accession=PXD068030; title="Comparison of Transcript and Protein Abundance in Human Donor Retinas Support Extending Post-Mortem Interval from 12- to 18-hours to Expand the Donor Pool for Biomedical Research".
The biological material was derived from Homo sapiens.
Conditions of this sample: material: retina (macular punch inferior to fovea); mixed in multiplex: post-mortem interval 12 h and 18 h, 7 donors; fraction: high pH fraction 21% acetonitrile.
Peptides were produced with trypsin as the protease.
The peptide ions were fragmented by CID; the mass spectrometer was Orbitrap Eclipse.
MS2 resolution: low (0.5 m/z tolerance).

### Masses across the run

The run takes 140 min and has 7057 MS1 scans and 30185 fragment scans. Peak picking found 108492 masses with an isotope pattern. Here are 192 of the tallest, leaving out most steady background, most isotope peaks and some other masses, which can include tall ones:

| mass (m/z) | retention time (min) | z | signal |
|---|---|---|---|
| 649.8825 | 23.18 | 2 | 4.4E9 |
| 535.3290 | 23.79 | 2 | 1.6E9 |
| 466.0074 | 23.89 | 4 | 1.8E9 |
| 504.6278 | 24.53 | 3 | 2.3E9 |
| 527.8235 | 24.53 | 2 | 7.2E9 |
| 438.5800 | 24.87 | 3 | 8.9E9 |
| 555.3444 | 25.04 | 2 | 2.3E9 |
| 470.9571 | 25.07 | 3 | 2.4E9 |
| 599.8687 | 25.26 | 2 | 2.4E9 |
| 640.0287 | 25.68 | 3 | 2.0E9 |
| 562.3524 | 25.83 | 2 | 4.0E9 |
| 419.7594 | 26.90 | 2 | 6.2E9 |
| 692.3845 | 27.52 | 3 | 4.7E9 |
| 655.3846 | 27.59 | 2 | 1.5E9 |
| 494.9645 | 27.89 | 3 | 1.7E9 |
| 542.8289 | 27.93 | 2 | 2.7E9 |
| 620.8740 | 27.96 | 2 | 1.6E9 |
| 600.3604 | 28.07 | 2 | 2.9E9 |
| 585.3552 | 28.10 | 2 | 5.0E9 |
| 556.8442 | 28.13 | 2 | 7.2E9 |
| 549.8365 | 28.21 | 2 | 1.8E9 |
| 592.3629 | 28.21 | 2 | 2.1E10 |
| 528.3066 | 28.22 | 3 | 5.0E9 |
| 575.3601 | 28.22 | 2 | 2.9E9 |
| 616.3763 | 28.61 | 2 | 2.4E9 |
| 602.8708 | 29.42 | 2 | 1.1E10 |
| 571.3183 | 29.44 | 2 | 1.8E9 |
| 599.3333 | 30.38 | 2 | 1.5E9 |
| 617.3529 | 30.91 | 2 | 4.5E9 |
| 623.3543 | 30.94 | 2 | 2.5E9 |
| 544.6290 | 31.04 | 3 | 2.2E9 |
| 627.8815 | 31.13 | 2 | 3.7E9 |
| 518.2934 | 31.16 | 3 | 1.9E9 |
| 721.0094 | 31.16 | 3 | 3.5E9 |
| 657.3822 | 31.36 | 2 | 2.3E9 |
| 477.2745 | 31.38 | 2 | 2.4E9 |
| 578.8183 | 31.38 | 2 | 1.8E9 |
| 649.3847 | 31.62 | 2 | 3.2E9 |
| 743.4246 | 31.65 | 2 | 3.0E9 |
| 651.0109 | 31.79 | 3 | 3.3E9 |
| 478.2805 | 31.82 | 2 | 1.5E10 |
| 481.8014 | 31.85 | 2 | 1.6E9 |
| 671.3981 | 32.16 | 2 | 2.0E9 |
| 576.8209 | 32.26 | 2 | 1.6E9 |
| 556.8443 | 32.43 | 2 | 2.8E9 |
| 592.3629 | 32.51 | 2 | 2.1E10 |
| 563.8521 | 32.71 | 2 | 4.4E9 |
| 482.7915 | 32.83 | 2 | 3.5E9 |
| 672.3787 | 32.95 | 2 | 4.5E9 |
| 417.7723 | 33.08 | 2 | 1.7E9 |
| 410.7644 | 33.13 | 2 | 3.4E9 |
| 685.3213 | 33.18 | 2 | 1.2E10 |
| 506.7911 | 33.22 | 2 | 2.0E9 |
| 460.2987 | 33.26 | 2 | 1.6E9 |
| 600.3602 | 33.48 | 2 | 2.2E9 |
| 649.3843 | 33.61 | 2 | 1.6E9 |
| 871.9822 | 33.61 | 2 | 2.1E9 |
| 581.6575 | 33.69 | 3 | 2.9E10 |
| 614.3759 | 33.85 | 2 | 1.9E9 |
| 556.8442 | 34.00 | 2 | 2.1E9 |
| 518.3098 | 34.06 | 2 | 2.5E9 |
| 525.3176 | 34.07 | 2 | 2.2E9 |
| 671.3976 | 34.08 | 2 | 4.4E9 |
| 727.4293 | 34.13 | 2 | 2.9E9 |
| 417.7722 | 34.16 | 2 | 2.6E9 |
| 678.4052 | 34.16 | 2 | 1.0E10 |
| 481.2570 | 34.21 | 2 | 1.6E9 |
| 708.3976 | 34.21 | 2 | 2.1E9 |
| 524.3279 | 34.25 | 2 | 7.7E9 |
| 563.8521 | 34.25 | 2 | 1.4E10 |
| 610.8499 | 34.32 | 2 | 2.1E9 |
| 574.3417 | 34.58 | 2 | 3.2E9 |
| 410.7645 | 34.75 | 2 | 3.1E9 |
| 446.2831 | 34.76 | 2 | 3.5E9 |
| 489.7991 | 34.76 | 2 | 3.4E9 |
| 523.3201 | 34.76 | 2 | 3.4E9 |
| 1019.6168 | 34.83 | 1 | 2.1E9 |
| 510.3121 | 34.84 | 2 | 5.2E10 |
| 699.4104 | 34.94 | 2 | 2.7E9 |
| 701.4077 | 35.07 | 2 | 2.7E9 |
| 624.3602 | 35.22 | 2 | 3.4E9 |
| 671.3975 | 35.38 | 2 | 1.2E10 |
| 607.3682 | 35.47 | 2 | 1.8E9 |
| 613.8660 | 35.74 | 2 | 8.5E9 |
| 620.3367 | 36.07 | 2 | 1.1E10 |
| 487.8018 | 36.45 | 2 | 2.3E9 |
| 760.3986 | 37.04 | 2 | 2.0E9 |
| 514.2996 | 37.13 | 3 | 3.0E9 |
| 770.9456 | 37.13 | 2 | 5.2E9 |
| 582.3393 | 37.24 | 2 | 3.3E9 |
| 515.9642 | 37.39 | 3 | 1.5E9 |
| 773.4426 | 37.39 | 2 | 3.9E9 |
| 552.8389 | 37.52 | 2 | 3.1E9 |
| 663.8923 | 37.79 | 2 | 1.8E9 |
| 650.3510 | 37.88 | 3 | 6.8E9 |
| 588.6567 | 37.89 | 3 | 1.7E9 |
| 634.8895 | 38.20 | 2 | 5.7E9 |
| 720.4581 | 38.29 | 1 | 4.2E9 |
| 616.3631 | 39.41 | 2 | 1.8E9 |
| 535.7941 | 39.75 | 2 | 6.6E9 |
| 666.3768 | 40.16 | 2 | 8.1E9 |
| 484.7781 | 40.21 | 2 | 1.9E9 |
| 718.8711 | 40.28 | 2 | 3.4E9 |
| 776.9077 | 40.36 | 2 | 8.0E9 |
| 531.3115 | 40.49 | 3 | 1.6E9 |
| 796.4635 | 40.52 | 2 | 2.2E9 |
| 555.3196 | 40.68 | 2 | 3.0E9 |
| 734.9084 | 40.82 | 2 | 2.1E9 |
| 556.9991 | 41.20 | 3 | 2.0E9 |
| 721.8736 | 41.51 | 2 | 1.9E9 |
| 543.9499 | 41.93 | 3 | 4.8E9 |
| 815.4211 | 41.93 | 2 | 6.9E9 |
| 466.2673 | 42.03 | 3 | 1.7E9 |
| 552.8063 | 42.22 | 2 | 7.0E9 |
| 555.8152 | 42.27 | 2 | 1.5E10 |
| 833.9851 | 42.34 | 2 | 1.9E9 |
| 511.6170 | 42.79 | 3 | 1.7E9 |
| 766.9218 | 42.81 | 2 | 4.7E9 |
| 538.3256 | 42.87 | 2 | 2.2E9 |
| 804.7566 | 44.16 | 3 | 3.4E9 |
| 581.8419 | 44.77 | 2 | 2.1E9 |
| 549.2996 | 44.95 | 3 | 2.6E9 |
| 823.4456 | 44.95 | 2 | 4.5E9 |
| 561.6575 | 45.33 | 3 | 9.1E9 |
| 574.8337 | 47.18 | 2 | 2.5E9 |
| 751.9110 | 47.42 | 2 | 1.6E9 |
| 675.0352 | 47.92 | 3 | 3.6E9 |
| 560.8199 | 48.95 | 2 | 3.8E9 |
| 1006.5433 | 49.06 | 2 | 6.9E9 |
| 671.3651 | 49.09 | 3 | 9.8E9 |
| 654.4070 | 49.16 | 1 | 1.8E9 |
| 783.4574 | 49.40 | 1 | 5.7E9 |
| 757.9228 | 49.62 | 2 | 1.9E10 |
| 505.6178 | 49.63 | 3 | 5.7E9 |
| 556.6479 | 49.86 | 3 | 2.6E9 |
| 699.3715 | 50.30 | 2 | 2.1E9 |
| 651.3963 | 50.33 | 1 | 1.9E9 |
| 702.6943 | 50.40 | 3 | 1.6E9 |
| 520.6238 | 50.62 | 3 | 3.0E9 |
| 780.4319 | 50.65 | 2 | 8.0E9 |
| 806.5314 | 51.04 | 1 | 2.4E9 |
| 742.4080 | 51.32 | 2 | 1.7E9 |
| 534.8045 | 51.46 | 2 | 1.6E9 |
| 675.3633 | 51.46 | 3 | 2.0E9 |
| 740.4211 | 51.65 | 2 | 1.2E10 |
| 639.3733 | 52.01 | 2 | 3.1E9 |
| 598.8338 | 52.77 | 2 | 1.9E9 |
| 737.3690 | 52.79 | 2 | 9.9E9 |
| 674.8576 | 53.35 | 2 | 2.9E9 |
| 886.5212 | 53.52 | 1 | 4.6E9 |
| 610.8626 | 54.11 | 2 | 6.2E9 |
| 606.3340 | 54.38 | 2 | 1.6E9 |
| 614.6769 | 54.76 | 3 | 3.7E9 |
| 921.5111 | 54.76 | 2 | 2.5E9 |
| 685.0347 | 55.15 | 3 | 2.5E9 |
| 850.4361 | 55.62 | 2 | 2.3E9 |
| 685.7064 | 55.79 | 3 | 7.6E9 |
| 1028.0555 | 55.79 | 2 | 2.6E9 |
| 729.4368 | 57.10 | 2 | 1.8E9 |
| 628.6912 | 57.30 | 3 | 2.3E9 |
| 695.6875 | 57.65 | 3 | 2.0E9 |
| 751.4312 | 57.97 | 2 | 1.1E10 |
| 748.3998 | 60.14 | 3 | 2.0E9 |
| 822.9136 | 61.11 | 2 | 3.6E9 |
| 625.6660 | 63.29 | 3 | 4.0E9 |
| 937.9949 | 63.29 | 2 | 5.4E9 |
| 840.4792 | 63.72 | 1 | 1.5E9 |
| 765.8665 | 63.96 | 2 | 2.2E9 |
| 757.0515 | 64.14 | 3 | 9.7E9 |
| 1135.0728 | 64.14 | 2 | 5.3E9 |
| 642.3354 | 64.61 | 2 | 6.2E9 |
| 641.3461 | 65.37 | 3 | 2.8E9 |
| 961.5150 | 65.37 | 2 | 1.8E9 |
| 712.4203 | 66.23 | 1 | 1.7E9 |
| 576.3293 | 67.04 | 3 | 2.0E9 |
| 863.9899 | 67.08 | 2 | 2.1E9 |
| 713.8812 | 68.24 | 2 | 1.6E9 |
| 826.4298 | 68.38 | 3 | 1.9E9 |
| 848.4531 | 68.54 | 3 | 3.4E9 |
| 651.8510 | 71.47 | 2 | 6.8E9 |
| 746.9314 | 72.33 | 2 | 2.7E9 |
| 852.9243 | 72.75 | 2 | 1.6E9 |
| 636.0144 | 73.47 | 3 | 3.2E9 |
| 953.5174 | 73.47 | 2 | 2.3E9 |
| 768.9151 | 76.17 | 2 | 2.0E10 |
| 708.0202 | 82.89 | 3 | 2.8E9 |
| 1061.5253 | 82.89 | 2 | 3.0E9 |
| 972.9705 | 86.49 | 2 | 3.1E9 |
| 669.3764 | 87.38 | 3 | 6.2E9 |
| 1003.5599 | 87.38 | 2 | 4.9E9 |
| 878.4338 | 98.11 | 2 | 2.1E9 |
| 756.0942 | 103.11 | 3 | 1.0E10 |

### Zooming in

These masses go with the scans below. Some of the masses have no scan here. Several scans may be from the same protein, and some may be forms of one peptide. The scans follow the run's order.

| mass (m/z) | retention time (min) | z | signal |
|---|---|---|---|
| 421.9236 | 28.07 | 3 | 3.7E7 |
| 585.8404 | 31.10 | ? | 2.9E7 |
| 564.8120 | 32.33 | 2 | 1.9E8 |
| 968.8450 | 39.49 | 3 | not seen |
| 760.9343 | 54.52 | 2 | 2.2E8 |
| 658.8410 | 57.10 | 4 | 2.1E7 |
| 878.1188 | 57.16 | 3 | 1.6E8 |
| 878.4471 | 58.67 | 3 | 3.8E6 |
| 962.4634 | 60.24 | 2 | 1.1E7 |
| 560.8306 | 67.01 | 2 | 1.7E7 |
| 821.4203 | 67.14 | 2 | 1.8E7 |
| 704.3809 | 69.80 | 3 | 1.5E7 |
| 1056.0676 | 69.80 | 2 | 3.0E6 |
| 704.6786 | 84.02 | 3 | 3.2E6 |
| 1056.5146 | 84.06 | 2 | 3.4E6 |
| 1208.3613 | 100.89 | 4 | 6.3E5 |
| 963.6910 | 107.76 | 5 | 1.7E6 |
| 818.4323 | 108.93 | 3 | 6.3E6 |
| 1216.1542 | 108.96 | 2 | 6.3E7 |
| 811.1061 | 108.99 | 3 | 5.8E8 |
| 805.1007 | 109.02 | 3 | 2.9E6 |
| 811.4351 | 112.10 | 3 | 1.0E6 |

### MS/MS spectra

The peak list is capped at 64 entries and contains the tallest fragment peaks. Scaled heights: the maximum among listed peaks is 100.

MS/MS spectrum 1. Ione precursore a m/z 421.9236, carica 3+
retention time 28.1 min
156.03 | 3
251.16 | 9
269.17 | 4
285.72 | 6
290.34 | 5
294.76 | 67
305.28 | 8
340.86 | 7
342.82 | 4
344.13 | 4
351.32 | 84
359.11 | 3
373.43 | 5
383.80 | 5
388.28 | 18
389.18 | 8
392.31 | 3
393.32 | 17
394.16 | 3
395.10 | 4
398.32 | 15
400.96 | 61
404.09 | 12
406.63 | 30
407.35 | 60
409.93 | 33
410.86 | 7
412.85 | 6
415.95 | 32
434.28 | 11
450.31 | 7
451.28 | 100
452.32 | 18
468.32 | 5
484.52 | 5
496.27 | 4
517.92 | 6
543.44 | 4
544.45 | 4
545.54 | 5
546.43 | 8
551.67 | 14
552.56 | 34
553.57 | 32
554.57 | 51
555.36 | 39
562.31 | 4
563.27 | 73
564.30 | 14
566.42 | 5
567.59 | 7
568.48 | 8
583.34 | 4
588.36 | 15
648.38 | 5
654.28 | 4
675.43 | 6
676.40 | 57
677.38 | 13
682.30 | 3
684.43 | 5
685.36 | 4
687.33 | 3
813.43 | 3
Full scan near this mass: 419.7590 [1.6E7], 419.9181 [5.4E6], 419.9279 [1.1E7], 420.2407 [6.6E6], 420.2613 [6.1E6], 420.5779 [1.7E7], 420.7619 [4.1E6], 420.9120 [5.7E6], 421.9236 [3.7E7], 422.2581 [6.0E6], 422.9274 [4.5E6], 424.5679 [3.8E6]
Peak labels: y1 +K(+304.21) at 451.28, y4 +PGA at 676.40, b1 +(+304.21)-E at 434.28, b3 +PG at 588.36, b6 +PGA at 813.43, b6(2+) at 407.35, b6-18(2+) at 398.32, y1 iso1 at 452.32, y4 iso1 at 677.38
Best hit: (+304.21)-EPGPGAK(+304.21) (85%)
Source protein: Thyroid receptor-interacting protein 6 (TRIP6, Q15654)

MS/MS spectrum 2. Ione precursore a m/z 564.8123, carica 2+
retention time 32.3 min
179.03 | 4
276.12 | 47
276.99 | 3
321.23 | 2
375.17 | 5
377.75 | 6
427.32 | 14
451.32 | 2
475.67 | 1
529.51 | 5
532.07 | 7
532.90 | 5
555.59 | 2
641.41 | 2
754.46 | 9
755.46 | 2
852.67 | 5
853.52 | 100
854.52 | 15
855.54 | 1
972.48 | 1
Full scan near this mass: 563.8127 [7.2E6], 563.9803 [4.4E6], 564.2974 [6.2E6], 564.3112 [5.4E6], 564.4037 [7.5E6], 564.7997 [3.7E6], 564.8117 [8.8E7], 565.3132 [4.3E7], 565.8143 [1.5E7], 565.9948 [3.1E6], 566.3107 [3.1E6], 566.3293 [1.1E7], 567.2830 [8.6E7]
Peak labels: y1 +C(+57.02) at 179.03, y2 +P at 276.12, y3 +V at 375.17, b3 +(+304.21)-AQH at 641.41, b4 +I at 754.46, b5 +V at 853.52, b5(2+) at 427.32, b4 iso1 at 755.46, b5 iso1 at 854.52
Best hit: (+304.21)-AQHIVPC(+57.02) (98%)
Source protein: Replication protein A 32 kDa subunit (RPA2, P15927)

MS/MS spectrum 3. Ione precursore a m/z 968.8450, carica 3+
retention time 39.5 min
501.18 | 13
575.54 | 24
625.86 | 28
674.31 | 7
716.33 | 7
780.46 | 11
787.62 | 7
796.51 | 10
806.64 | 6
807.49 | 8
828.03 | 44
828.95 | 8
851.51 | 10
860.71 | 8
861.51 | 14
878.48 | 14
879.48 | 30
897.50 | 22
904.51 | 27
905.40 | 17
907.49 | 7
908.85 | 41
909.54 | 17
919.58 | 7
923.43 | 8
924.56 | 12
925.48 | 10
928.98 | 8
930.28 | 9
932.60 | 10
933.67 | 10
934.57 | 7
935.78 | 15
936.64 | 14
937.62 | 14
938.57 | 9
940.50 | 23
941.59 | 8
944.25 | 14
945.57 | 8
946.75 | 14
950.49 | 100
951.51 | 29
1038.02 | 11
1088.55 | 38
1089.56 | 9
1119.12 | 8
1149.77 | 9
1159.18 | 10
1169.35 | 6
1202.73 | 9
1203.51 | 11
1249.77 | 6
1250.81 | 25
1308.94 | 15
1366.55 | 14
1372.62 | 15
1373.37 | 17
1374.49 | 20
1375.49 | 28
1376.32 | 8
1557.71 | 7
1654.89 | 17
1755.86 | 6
Peak labels: y4 at 501.18, y6 +SQ at 716.33, y8 +LT at 930.28, y10 +GT at 1088.55, y11 +N(+0.98) at 1203.51, y14 +PEQ at 1557.71, y15 +P at 1654.89, y15(2+) at 828.03, y16 +T at 1755.86, y16(2+) at 878.48, b5 at 1149.77, b5(2+) at 575.54, b6 +T at 1250.81, b6(2+) at 625.86, b7(2+) +P at 674.31, b9(2+) +PE at 787.62, b10(2+) +Q at 851.51, b11(2+) +N(+0.98) at 908.85, b17(2+) at 1202.73, b19(2+) +PN(+0.98) at 1308.94, b2-18 at 806.64, b2-17 at 807.49, a2 at 796.51, y10 iso1 at 1089.56
Best hit: (+304.21)-SK(+304.21)PVETPPEQN(+0.98)GTLTSQPN(+0.98)NR (65%) / (+304.21)-SK(+304.21)PVETPPEQN(+0.98)GTLTSQPNN(+0.98)R (30%)
Source protein: Synaptosomal-associated protein 29 (SNAP29, O95721)

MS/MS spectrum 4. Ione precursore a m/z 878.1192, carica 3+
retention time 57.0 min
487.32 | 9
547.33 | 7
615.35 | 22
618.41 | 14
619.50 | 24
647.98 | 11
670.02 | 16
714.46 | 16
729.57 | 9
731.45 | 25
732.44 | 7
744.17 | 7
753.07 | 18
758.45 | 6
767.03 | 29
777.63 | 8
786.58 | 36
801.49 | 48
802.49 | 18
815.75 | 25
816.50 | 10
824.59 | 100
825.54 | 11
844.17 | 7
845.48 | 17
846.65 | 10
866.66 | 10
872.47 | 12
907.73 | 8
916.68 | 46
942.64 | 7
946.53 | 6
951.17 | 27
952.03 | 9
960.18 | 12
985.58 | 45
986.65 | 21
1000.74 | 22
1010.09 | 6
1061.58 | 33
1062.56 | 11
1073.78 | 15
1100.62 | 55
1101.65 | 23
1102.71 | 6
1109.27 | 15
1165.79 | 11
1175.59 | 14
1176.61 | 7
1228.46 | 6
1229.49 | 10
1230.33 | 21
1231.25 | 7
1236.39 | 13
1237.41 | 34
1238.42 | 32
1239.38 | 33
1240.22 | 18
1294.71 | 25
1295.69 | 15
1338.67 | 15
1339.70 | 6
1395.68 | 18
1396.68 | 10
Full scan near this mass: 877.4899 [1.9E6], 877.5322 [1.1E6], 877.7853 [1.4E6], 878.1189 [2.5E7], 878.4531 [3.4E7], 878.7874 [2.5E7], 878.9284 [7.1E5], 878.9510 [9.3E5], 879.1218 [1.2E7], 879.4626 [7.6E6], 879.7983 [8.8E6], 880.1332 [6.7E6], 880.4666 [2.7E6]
Peak labels: y4 at 487.32, y5 +Q at 615.35, y6 +V at 714.46, y7 +S at 801.49, y8 +A at 872.47, y9 +L at 985.58, y10 +D at 1100.62, y11(2+) +H at 619.50, y12 +G at 1294.71, y12(2+) at 647.98, y13(2+) +Y at 729.57, y14(2+) +N at 786.58, y15(2+) +D at 844.17, b2 +(+304.21)-NQ at 547.33, b3 +A at 618.41, b4 +L at 731.45, b5 +N at 845.48, b6 +T at 946.53, b7 +D at 1061.58, b8 +N at 1175.59, b9 +Y at 1338.67, b10 +G at 1395.68, b11(2+) +H at 767.03, b12(2+) +D at 824.59, b14(2+) +LA at 916.68, b15(2+) +S at 960.18, b17(2+) +VQ at 1073.78, b18(2+) +A at 1109.27, b19(2+) +L at 1165.79, b20(2+) +Q at 1229.49, y14-18(2+) at 777.63, y17-18(2+) at 942.64, b16-18(2+) at 1000.74, b15-18(2+) or y17(2+) at 951.17, b4 iso1 at 732.44, y7 iso1 at 802.49, b5 iso1 at 846.65, y9 iso1 at 986.65, b7 iso1 at 1062.56, y10 iso1 at 1101.65, b8 iso1 at 1176.61, y12 iso1 at 1295.69, b9 iso1 at 1339.70, b10 iso1 at 1396.68
Best hit: (+304.21)-NQALNTDNYGHDLASVQALQR (99%)
Source protein: Spectrin alpha chain, non-erythrocytic 1 (SPTAN1, Q13813)

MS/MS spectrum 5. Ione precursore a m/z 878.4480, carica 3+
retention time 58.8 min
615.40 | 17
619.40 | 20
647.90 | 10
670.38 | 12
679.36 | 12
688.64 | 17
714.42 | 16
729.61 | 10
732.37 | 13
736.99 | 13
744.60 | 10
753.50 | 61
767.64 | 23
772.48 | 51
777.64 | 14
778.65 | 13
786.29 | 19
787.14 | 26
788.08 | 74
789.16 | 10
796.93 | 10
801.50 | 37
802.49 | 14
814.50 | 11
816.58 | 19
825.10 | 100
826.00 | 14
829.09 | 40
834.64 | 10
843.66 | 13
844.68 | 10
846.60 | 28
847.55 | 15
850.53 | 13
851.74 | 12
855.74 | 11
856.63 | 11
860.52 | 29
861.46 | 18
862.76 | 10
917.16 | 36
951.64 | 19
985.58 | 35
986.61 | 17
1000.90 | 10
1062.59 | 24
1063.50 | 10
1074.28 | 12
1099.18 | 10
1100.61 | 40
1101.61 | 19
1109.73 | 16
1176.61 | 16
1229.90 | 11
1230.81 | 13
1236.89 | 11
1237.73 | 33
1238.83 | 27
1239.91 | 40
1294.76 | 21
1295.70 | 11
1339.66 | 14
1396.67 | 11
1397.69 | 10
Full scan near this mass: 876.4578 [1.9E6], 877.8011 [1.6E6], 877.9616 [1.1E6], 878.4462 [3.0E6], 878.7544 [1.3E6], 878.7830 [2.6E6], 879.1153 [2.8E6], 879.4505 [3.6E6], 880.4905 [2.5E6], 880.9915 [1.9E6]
Relative to scan 4, this peptide measures about 0.99 Da heavier. The peaks in common include that scan's b18(2+), y5, y7, y9, y10, y12, y12(2+) and y13(2+).
Peak labels: y5 at 615.40, y7 +SV at 801.50, y9 +LA at 985.58, y10 +D at 1100.61, y11 +H at 1237.73, y12 +G at 1294.76, y12(2+) at 647.90, y13(2+) +Y at 729.61, b5 at 846.60, b7 +TD at 1062.59, b8 +N at 1176.61, b9 +Y at 1339.66, b10 +G at 1396.67, b11(2+) +H at 767.64, b12(2+) +D at 825.10, b14(2+) +LA at 917.16, b17(2+) +SVQ at 1074.28, b18(2+) +A at 1109.73, b3 or y11(2+) at 619.40, y6 or b4-18 at 714.42, y17(2+) or b15-18(2+) at 951.64, y7 iso1 at 802.49, b5 iso1 at 847.55, y9 iso1 at 986.61, b7 iso1 at 1063.50, y10 iso1 at 1101.61, y11 iso1 at 1238.83, y12 iso1 at 1295.70, b10 iso1 at 1397.69
Best hit: (+304.21)-N(+0.98)QALNTDNYGHDLASVQALQR (70%) / (+304.21)-NQ(+0.98)ALNTDNYGHDLASVQALQR (15%) / (+304.21)-NQALN(+0.98)TDNYGHDLASVQALQR (5%)
Source protein: Spectrin alpha chain, non-erythrocytic 1 (SPTAN1, Q13813)

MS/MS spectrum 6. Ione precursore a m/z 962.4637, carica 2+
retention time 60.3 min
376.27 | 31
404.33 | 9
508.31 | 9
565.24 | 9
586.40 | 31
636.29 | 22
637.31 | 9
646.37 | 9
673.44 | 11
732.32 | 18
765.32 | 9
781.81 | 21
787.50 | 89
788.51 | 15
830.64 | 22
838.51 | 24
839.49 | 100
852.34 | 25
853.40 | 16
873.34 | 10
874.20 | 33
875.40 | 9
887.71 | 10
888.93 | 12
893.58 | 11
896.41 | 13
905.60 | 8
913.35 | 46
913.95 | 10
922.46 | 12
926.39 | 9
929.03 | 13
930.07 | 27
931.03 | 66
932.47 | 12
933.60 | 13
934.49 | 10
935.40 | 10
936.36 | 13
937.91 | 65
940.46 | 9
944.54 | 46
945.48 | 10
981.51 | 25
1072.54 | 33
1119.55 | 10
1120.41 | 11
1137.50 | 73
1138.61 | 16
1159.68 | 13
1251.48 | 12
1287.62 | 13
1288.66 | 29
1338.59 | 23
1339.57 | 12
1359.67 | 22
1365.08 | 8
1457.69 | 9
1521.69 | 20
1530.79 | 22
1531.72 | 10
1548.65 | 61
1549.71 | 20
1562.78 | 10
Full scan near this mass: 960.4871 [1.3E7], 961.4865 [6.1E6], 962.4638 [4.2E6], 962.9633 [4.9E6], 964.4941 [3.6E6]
Peak labels: y5 at 508.31, y6 +G at 565.24, y7 +A at 636.29, y8 +E at 765.32, y9 +S at 852.34, y12 +PGM at 1137.50, y13 +N at 1251.48, y14 +S at 1338.59, y16 +PI at 1548.65, b1 +(+304.21)-A at 376.27, b3 +PI at 586.40, b4 +S at 673.44, b5 +N at 787.50, b8 +PGM at 1072.54, b9 +S at 1159.68, b10 +E at 1288.66, b11 +A at 1359.67, b13 +GN at 1530.79, y12-17 at 1120.41, y7 iso1 at 637.31, b5 iso1 at 788.51, y9 iso1 at 853.40, y12 iso1 at 1138.61, y14 iso1 at 1339.57, b13 iso1 at 1531.72, y16 iso1 at 1549.71
Best hit: (+304.21)-APISNPGMSEAGNFGGN (99%)
Source protein: Replication protein A 32 kDa subunit (RPA2, P15927)

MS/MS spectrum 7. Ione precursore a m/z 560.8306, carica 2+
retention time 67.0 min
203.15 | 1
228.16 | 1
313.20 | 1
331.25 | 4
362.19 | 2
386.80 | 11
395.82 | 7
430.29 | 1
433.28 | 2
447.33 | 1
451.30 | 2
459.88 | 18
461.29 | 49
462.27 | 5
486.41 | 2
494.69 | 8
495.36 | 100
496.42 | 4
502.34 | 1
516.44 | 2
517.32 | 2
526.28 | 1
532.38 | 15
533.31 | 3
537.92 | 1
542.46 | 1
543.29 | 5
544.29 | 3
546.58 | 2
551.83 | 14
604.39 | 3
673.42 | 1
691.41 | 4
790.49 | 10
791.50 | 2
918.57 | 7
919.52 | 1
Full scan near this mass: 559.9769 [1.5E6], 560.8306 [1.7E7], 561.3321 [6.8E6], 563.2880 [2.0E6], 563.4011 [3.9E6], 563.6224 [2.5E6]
Peak labels: y2 +AL at 203.15, y3 +Q at 331.25, y5 +SV at 517.32, b2 +(+304.21)-DL at 533.31, b3 +A at 604.39, b4 +S at 691.41, b5 +V at 790.49, b6 +Q at 918.57, b4-18 at 673.42, precursor-18(2+) at 551.83, b5 iso1 at 791.50, b6 iso1 at 919.52
Best hit: (+304.21)-DLASVQAL (90%)
Source protein: Spectrin alpha chain, non-erythrocytic 1 (SPTAN1, Q13813)

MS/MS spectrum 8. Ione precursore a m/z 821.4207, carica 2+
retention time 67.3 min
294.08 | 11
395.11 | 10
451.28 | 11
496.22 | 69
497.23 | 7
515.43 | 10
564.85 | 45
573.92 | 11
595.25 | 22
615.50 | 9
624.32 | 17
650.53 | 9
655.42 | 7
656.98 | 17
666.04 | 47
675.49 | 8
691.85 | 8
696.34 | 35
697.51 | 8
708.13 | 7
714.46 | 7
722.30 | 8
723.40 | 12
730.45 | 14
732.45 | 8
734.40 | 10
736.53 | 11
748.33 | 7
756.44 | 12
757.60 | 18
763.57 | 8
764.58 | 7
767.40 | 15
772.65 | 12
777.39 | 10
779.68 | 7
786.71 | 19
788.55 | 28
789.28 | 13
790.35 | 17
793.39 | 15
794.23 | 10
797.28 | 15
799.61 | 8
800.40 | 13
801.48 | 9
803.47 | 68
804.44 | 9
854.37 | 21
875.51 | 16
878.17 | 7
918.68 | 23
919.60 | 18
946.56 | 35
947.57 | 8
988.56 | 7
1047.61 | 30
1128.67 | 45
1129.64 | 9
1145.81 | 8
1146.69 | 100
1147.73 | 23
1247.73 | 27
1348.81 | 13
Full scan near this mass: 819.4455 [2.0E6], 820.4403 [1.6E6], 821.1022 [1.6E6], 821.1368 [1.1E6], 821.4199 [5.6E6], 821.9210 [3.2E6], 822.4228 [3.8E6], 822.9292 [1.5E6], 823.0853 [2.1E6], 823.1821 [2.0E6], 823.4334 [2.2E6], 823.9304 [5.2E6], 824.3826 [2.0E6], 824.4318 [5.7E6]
Peak labels: y2 +DC(+57.02) at 294.08, y3 +T at 395.11, y4 +T at 496.22, y5 +V at 595.25, y6 +T at 696.34, y7 +A at 767.40, y8 +S at 854.37, b3 +(+304.21)-IQE at 675.49, b4 +L at 788.55, b5 +S at 875.51, b6 +A at 946.56, b7 +T at 1047.61, b8 +V at 1146.69, b9 +T at 1247.73, b10 +T at 1348.81, b8-18 at 1128.67, y4 iso1 at 497.23, y6 iso1 at 697.51, b6 iso1 at 947.57, b8 iso1 at 1147.73
Best hit: (+304.21)-IQELSATVTTDC(+57.02) (99%)
Source protein: Thyroid receptor-interacting protein 6 (TRIP6, Q15654)

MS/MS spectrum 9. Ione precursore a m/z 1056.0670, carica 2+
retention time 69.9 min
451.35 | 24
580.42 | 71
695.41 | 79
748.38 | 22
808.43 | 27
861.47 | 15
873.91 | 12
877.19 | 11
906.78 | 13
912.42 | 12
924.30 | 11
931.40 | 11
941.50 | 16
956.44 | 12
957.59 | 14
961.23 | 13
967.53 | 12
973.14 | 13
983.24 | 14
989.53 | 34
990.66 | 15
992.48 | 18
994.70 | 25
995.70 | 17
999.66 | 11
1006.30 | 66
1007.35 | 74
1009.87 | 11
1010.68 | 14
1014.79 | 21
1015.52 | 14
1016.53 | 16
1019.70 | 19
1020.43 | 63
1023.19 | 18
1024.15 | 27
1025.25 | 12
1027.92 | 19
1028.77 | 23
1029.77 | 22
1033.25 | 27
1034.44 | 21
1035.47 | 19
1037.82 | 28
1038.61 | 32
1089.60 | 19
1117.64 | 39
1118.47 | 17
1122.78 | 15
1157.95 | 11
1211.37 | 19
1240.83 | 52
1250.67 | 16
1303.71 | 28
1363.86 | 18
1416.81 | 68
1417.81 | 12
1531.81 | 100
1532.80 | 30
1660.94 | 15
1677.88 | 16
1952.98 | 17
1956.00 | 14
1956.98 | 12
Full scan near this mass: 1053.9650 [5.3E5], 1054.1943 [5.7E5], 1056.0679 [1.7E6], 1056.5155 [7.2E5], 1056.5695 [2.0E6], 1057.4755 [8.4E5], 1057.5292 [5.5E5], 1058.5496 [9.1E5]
Peak labels: y1 +K(+304.21) at 451.35, y2 +E at 580.42, y3 +N(+0.98) at 695.41, y4 +I at 808.43, y5 +W at 994.70, y6 +Q at 1122.78, y7 +Q at 1250.67, y8 +L at 1363.86, y11 +ANE at 1677.88, b4 at 748.38, b5 +L at 861.47, b6 +Q at 989.53, b7 +Q at 1117.64, b8 +W at 1303.71, b9 +I at 1416.81, b10 +N(+0.98) at 1531.81, b11 +E at 1660.94, a7 at 1089.60, b6 iso1 at 990.66, y5 iso1 at 995.70, b7 iso1 at 1118.47, b9 iso1 at 1417.81, b10 iso1 at 1532.80
Best hit: (+304.21)-EANELQQWIN(+0.98)EK(+304.21) (99%)
Source protein: Spectrin alpha chain, non-erythrocytic 1 (SPTAN1, Q13813)

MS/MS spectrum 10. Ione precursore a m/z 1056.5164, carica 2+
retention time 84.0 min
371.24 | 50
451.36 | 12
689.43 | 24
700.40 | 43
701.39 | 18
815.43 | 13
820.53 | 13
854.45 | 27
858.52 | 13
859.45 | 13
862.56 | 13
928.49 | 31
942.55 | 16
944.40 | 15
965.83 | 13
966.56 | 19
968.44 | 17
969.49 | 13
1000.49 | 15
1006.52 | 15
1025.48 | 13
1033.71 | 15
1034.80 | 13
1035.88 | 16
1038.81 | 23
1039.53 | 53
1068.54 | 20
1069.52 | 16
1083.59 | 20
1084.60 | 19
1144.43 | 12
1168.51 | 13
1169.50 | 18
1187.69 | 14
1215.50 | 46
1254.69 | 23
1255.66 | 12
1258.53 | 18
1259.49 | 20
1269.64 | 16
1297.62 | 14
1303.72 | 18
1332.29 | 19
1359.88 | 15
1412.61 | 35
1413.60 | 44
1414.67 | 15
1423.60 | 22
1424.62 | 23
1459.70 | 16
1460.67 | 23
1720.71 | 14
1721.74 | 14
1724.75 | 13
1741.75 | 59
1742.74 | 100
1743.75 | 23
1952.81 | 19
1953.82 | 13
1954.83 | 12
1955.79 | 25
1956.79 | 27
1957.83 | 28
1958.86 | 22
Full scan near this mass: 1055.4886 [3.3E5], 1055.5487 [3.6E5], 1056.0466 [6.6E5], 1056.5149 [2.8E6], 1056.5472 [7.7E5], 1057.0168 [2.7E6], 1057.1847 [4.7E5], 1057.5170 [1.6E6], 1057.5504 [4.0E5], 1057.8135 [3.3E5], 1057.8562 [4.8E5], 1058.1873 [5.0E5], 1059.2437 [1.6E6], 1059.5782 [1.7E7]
Peak labels: y3 +PVR at 371.24, y6 +LTD at 700.40, y7 +D at 815.43, y8 +E at 944.40, y10 +AE at 1144.43, y11 +N at 1258.53, y14 +WFE at 1720.71, b4 at 854.45, b5 +N at 968.44, b6 +A at 1039.53, b7 +E at 1168.51, b8 +E at 1297.62, b9 +D at 1412.61, b12 +LTD at 1741.75, b12-17 at 1724.75, a8 at 1269.64, y6 iso1 at 701.39, b5 iso1 at 969.49, y14 iso1 at 1721.74
Best hit: (+304.21)-SWFENAEEDLTDPVR (99%)
Source protein: Spectrin alpha chain, non-erythrocytic 1 (SPTAN1, Q13813)

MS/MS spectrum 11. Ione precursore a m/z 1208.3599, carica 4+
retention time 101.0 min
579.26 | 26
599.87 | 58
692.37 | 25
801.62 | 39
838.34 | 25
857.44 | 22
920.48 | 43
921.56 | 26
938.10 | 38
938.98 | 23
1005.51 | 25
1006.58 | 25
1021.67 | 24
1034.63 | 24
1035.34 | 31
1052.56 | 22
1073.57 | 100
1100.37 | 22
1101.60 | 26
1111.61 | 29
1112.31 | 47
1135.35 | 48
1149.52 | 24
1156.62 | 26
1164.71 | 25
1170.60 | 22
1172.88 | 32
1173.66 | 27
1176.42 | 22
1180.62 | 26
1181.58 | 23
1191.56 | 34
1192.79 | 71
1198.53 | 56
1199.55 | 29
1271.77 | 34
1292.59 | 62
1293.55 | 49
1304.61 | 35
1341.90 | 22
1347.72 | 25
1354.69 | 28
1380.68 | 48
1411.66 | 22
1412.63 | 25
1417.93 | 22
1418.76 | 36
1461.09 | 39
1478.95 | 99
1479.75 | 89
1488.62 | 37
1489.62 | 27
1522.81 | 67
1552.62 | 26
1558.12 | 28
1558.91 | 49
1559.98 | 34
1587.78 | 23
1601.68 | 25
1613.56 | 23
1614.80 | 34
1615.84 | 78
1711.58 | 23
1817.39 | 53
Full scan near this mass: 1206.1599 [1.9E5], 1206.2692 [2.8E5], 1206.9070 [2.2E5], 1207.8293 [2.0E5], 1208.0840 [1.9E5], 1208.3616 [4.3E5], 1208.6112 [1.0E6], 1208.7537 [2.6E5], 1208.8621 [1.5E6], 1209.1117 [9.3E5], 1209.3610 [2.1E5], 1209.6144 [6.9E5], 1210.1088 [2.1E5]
Peak labels: y2 +QK(+304.21) at 579.26, y3 +L at 692.37, y5 +EV at 920.48, y7 +HV at 1156.62, y20(2+) at 1271.77, y22(2+) +K(+304.21)E at 1552.62, y22(3+) at 1035.34, y24(3+) +ND at 1111.61, y25(3+) +I at 1149.52, b4 at 838.34, b14(2+) at 1180.62, b28(3+) at 1304.61, b32(3+) at 1461.09, y18-18(2+) at 1170.60, b18(2+) or b30(3+) at 1380.68, y5 iso1 at 921.56
Best hit: (+304.21)-EC(+57.02)EDVM(+15.99)DWINDK(+304.21)EAIVTSEELGQ(+0.98)DLEHVEVLQK(+304.21) (35%) / (+304.21)-EC(+57.02)EDVM(+15.99)DWIN(+0.98)DK(+304.21)EAIVTSEELGQDLEHVEVLQK(+304.21) (15%)
Source protein: Spectrin alpha chain, non-erythrocytic 1 (SPTAN1, Q13813), if the peptide is right

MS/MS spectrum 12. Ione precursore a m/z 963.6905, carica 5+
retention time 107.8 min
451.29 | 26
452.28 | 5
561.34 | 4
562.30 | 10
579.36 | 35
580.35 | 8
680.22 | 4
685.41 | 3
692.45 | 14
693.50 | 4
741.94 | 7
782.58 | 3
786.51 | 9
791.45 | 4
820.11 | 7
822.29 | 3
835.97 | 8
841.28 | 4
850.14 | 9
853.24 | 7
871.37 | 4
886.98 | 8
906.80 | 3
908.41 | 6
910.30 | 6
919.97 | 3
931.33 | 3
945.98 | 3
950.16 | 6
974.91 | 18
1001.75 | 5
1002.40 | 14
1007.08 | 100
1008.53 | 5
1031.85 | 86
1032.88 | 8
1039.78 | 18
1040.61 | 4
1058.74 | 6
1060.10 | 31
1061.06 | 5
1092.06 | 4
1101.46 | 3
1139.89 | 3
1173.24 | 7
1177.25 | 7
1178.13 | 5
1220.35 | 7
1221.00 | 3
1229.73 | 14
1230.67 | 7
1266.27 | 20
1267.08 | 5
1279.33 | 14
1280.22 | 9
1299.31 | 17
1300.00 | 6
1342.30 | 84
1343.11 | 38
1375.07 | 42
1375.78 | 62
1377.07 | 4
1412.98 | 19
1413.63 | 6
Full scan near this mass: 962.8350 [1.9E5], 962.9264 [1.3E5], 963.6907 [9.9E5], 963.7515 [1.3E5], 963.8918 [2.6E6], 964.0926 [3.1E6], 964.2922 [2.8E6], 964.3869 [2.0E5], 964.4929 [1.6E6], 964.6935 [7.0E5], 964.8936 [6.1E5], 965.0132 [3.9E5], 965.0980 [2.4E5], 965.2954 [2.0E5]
Peak labels: y1 +K(+304.21) at 451.29, y2 +Q at 579.36, y3 +L at 692.45, y4 +V at 791.45, y12(2+) at 850.14, y18(3+) at 786.51, b15(2+) at 1229.73, b16(2+) +V at 1279.33, b27(3+) at 1266.27, b28(3+) +V at 1299.31, b29(3+) +E at 1342.30, b30(3+) +V at 1375.07, b31(3+) +L at 1412.98, y2-18 at 561.34, y2-17 at 562.30, y1 iso1 at 452.28, y2 iso1 at 580.35, y3 iso1 at 693.50
Best hit: (+304.21)-EC(+57.02)EDVMDWIN(+0.98)DK(+304.21)EAIVTSEELGQDLEHVEVLQK(+304.21) (75%)
Source protein: Spectrin alpha chain, non-erythrocytic 1 (SPTAN1, Q13813), if the peptide is right

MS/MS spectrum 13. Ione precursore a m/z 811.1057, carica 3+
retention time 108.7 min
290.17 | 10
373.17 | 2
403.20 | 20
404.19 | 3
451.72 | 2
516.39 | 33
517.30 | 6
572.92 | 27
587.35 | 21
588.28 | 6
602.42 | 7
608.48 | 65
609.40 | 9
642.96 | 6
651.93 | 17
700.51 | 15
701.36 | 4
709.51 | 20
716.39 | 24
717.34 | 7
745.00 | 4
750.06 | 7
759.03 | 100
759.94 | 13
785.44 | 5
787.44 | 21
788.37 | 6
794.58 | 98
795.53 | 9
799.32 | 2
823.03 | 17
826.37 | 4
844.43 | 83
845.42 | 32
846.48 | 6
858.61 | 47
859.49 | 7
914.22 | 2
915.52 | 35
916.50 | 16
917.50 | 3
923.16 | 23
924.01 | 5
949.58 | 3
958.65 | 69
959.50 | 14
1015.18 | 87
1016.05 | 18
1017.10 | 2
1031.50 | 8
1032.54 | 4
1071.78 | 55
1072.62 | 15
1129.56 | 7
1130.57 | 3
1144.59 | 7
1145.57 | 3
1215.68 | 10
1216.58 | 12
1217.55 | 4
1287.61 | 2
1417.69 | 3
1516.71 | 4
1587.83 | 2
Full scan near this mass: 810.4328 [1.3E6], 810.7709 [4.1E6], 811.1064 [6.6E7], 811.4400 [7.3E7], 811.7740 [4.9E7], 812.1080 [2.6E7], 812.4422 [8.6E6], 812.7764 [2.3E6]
Peak labels: y2 +DR at 290.17, y3 +L at 403.20, y4 +L at 516.39, y5 +A at 587.35, y6 +E at 716.39, y7 +A at 787.44, y8 +G at 844.43, y9 +A at 915.52, y11 +DV at 1129.56, y12 +S at 1216.58, y13 +A at 1287.61, b3 +(+304.21)-ALI at 602.42, b7 at 1031.50, b8 +L at 1144.59, b8(2+) at 572.92, b9 +A at 1215.68, b10(2+) +S at 651.93, b11 +D at 1417.69, b11(2+) at 709.51, b12 +V at 1516.71, b12(2+) at 759.03, b13 +A at 1587.83, b13(2+) at 794.58, b16(2+) +GAE at 923.16, b17(2+) +A at 958.65, b18(2+) +L at 1015.18, b19(2+) +L at 1071.78, y8-18 at 826.37, b10-18(2+) at 642.96, b11-18(2+) at 700.51, b12-18(2+) at 750.06, b13-18(2+) at 785.44, b17-18(2+) at 949.58, b9(2+) or y12(2+) at 608.48, y16(2+) or b14(2+) at 823.03, y17(2+) or b15(2+) at 858.61, y3 iso1 at 404.19, y4 iso1 at 517.30, y5 iso1 at 588.28, y6 iso1 at 717.34, y7 iso1 at 788.37, y8 iso1 at 845.42, y9 iso1 at 916.50, b7 iso1 at 1032.54, y11 iso1 at 1130.57, b8 iso1 at 1145.57, y12 iso1 at 1217.55
Best hit: (+304.21)-ALINADELASDVAGAEALLDR (99%)
Source protein: Spectrin alpha chain, non-erythrocytic 1 (SPTAN1, Q13813)

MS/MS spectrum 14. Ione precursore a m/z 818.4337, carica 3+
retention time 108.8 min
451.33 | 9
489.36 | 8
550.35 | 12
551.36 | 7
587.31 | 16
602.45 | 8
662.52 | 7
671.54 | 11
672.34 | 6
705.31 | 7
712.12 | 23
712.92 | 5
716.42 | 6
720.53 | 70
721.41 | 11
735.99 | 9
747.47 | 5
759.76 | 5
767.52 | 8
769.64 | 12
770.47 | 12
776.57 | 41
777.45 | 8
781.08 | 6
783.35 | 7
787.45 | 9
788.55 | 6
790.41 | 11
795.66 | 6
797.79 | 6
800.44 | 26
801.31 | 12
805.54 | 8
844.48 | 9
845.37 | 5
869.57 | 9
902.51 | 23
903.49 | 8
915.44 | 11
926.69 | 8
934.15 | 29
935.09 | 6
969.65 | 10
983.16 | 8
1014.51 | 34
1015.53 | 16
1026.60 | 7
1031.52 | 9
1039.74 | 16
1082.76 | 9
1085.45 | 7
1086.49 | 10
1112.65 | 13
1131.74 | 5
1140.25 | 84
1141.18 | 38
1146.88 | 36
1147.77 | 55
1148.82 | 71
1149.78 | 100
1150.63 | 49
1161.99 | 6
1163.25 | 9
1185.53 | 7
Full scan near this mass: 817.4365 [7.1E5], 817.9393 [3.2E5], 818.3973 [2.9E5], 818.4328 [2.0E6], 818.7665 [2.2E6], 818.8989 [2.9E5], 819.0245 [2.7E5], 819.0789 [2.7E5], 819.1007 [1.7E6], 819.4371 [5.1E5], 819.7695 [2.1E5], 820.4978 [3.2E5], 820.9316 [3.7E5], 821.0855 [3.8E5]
Compared with scan 13, the neutral mass is about 21.98 Da heavier. The peaks in common include scan 13's b3, b7, y5, y8 and y9. Moved by the same mass, divided by the ion's charge: scan 13's b11(2+) to 720.53, b13(2+) to 805.54, b16(2+) to 934.15, b17(2+) to 969.65, b19(2+) to 1082.76.
Peak labels: y5 at 587.31, y8 +GAE at 844.48, y9 +A at 915.44, y10 +V at 1014.51, y14(2+) at 712.12, y15(2+) +E at 776.57, y18(2+) +NAD at 926.69, y19(2+) +I at 983.16, y20(2+) +L at 1039.74, b2 +(+304.21)-AL at 489.36, b3 +I at 602.45, b6 +NAD at 902.51, b7 +E at 1031.52, b11(2+) at 720.53, b13(2+) +VA at 805.54, b16(2+) +GAE at 934.15, b17(2+) +A at 969.65, b19(2+) +LL at 1082.76, b20(2+) +D at 1140.25, y7 or b5 at 787.45, y17(2+) or b15(2+) at 869.57, y8 iso1 at 845.37, b6 iso1 at 903.49, y10 iso1 at 1015.53
Best hit: (+304.21)-ALINADELASDVAGAEALLDR, carrying a sodium ion in place of a proton (+21.982 Da) at an undetermined site (90%)
Source protein: Spectrin alpha chain, non-erythrocytic 1 (SPTAN1, Q13813)

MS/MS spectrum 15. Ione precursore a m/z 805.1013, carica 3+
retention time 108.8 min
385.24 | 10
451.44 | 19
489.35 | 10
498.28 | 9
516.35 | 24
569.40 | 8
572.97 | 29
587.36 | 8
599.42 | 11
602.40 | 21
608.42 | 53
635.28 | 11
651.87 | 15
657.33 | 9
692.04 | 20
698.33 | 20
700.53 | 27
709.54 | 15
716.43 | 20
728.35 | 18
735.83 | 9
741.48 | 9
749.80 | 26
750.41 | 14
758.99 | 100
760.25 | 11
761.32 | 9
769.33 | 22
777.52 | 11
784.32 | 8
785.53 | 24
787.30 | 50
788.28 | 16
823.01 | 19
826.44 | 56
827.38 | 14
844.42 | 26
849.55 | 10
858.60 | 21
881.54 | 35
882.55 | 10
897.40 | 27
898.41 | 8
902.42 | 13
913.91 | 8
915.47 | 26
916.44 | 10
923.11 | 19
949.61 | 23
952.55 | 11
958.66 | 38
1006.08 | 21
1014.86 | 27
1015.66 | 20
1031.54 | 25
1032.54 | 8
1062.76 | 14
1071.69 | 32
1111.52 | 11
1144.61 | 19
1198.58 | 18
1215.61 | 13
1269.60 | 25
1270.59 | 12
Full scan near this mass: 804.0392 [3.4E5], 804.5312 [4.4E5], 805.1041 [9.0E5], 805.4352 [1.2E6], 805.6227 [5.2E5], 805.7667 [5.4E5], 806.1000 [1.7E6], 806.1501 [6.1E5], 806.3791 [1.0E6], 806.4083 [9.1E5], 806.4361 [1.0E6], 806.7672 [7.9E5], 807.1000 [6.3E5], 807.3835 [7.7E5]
Peak labels: none made
Best hit: unknown

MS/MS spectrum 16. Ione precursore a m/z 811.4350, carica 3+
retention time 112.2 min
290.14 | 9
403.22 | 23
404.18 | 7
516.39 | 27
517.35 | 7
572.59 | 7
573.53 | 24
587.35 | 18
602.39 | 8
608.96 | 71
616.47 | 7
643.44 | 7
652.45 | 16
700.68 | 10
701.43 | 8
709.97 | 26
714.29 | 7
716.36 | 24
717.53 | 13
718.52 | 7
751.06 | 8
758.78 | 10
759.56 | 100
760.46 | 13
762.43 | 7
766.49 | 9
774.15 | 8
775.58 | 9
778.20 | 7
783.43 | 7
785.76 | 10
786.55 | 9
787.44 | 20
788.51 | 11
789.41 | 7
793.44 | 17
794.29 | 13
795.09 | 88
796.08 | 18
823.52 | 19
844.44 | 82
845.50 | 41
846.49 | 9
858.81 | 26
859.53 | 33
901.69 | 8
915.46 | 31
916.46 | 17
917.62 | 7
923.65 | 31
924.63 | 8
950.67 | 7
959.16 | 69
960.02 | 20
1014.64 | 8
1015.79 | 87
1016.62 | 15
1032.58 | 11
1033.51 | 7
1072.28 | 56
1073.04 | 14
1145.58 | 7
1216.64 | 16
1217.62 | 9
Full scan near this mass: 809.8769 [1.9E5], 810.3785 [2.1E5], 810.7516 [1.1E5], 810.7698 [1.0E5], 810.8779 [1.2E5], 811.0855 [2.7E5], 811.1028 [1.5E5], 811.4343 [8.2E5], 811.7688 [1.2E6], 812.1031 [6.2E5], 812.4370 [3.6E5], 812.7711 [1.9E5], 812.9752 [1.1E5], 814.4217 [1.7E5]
Against scan 13, this peptide measures about 0.99 Da heavier. Recurring here: that scan's y2, y3, y4, y5, y6, y7, y8 and y9.
Peak labels: y2 +DR at 290.14, y3 +L at 403.22, y4 +L at 516.39, y5 +A at 587.35, y6 +E at 716.36, y7 +A at 787.44, y8 +G at 844.44, y9 +A at 915.46, y10 +V at 1014.64, y12(2+) +SD at 608.96, b3 +(+304.21)-ALI at 602.39, b7 at 1032.58, b8 +L at 1145.58, b10(2+) +AS at 652.45, b11(2+) +D at 709.97, b12(2+) +V at 759.56, b13(2+) +A at 795.09, b16(2+) +GAE at 923.65, b17(2+) +A at 959.16, b18(2+) +L at 1015.79, b19(2+) +L at 1072.28, b10-18(2+) at 643.44, b15(2+) or y17(2+) at 858.81, y12 or b9 at 1216.64, y3 iso1 at 404.18, y4 iso1 at 517.35, y8 iso1 at 845.50, y9 iso1 at 916.46, b7 iso1 at 1033.51
Best hit: (+304.21)-ALIN(+0.98)ADELASDVAGAEALLDR (98%)
Source protein: Spectrin alpha chain, non-erythrocytic 1 (SPTAN1, Q13813)

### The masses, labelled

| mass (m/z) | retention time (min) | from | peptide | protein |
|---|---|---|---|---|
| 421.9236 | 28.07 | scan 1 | (+304.21)-EPGPGAK(+304.21) | TRIP6 |
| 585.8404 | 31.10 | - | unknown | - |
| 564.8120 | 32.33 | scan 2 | (+304.21)-AQHIVPC(+57.02) | RPA2 |
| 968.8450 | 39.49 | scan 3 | (+304.21)-SK(+304.21)PVETPPEQN(+0.98)GTLTSQPN(+0.98)NR (site uncertain) | SNAP29 |
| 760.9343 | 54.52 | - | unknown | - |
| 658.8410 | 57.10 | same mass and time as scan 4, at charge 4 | (+304.21)-NQALNTDNYGHDLASVQALQR | SPTAN1 |
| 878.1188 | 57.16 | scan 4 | (+304.21)-NQALNTDNYGHDLASVQALQR | SPTAN1 |
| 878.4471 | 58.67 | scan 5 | (+304.21)-N(+0.98)QALNTDNYGHDLASVQALQR (site uncertain) | SPTAN1 |
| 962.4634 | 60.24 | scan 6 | (+304.21)-APISNPGMSEAGNFGGN | RPA2 |
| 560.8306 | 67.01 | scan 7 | (+304.21)-DLASVQAL | SPTAN1 |
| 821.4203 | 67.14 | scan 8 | (+304.21)-IQELSATVTTDC(+57.02) | TRIP6 |
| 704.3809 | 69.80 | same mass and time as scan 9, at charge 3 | (+304.21)-EANELQQWIN(+0.98)EK(+304.21) | SPTAN1 |
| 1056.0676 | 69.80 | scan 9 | (+304.21)-EANELQQWIN(+0.98)EK(+304.21) | SPTAN1 |
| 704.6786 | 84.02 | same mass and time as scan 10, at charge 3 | (+304.21)-SWFENAEEDLTDPVR | SPTAN1 |
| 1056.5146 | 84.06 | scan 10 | (+304.21)-SWFENAEEDLTDPVR | SPTAN1 |
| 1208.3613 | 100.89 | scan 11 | (+304.21)-EC(+57.02)EDVM(+15.99)DWINDK(+304.21)EAIVTSEELGQ(+0.98)DLEHVEVLQK(+304.21) (only a guess) | SPTAN1, if the peptide is right |
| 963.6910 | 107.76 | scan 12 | (+304.21)-EC(+57.02)EDVMDWIN(+0.98)DK(+304.21)EAIVTSEELGQDLEHVEVLQK(+304.21) (uncertain) | SPTAN1, if the peptide is right |
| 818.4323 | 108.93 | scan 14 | (+304.21)-ALINADELASDVAGAEALLDR, carrying a sodium ion in place of a proton (+21.982 Da) at an undetermined site | SPTAN1 |
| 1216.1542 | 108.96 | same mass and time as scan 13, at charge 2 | (+304.21)-ALINADELASDVAGAEALLDR | SPTAN1 |
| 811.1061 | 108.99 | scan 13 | (+304.21)-ALINADELASDVAGAEALLDR | SPTAN1 |
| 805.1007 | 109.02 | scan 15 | unknown | - |
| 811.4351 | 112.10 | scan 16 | (+304.21)-ALIN(+0.98)ADELASDVAGAEALLDR | SPTAN1 |

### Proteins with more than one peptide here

- Scans 1 and 8: 2 peptides of Thyroid receptor-interacting protein 6 (TRIP6, Q15654). These scans cover residues 218-224 and 465-476 of its 476 residues.
- Scans 2 and 6: 2 peptides of Replication protein A 32 kDa subunit (RPA2, P15927). These scans cover residues 43-49 and 181-197 of its 270 residues.
- Scans 4, 5, 7, 9, 10, 13, 14 and 16: 5 peptides of Spectrin alpha chain, non-erythrocytic 1 (SPTAN1, Q13813). These scans cover residues 286-293, 382-402, 1099-1110, 1253-1273 and 2105-2119 of its 2472 residues. Scans 11 and 12 may belong here too.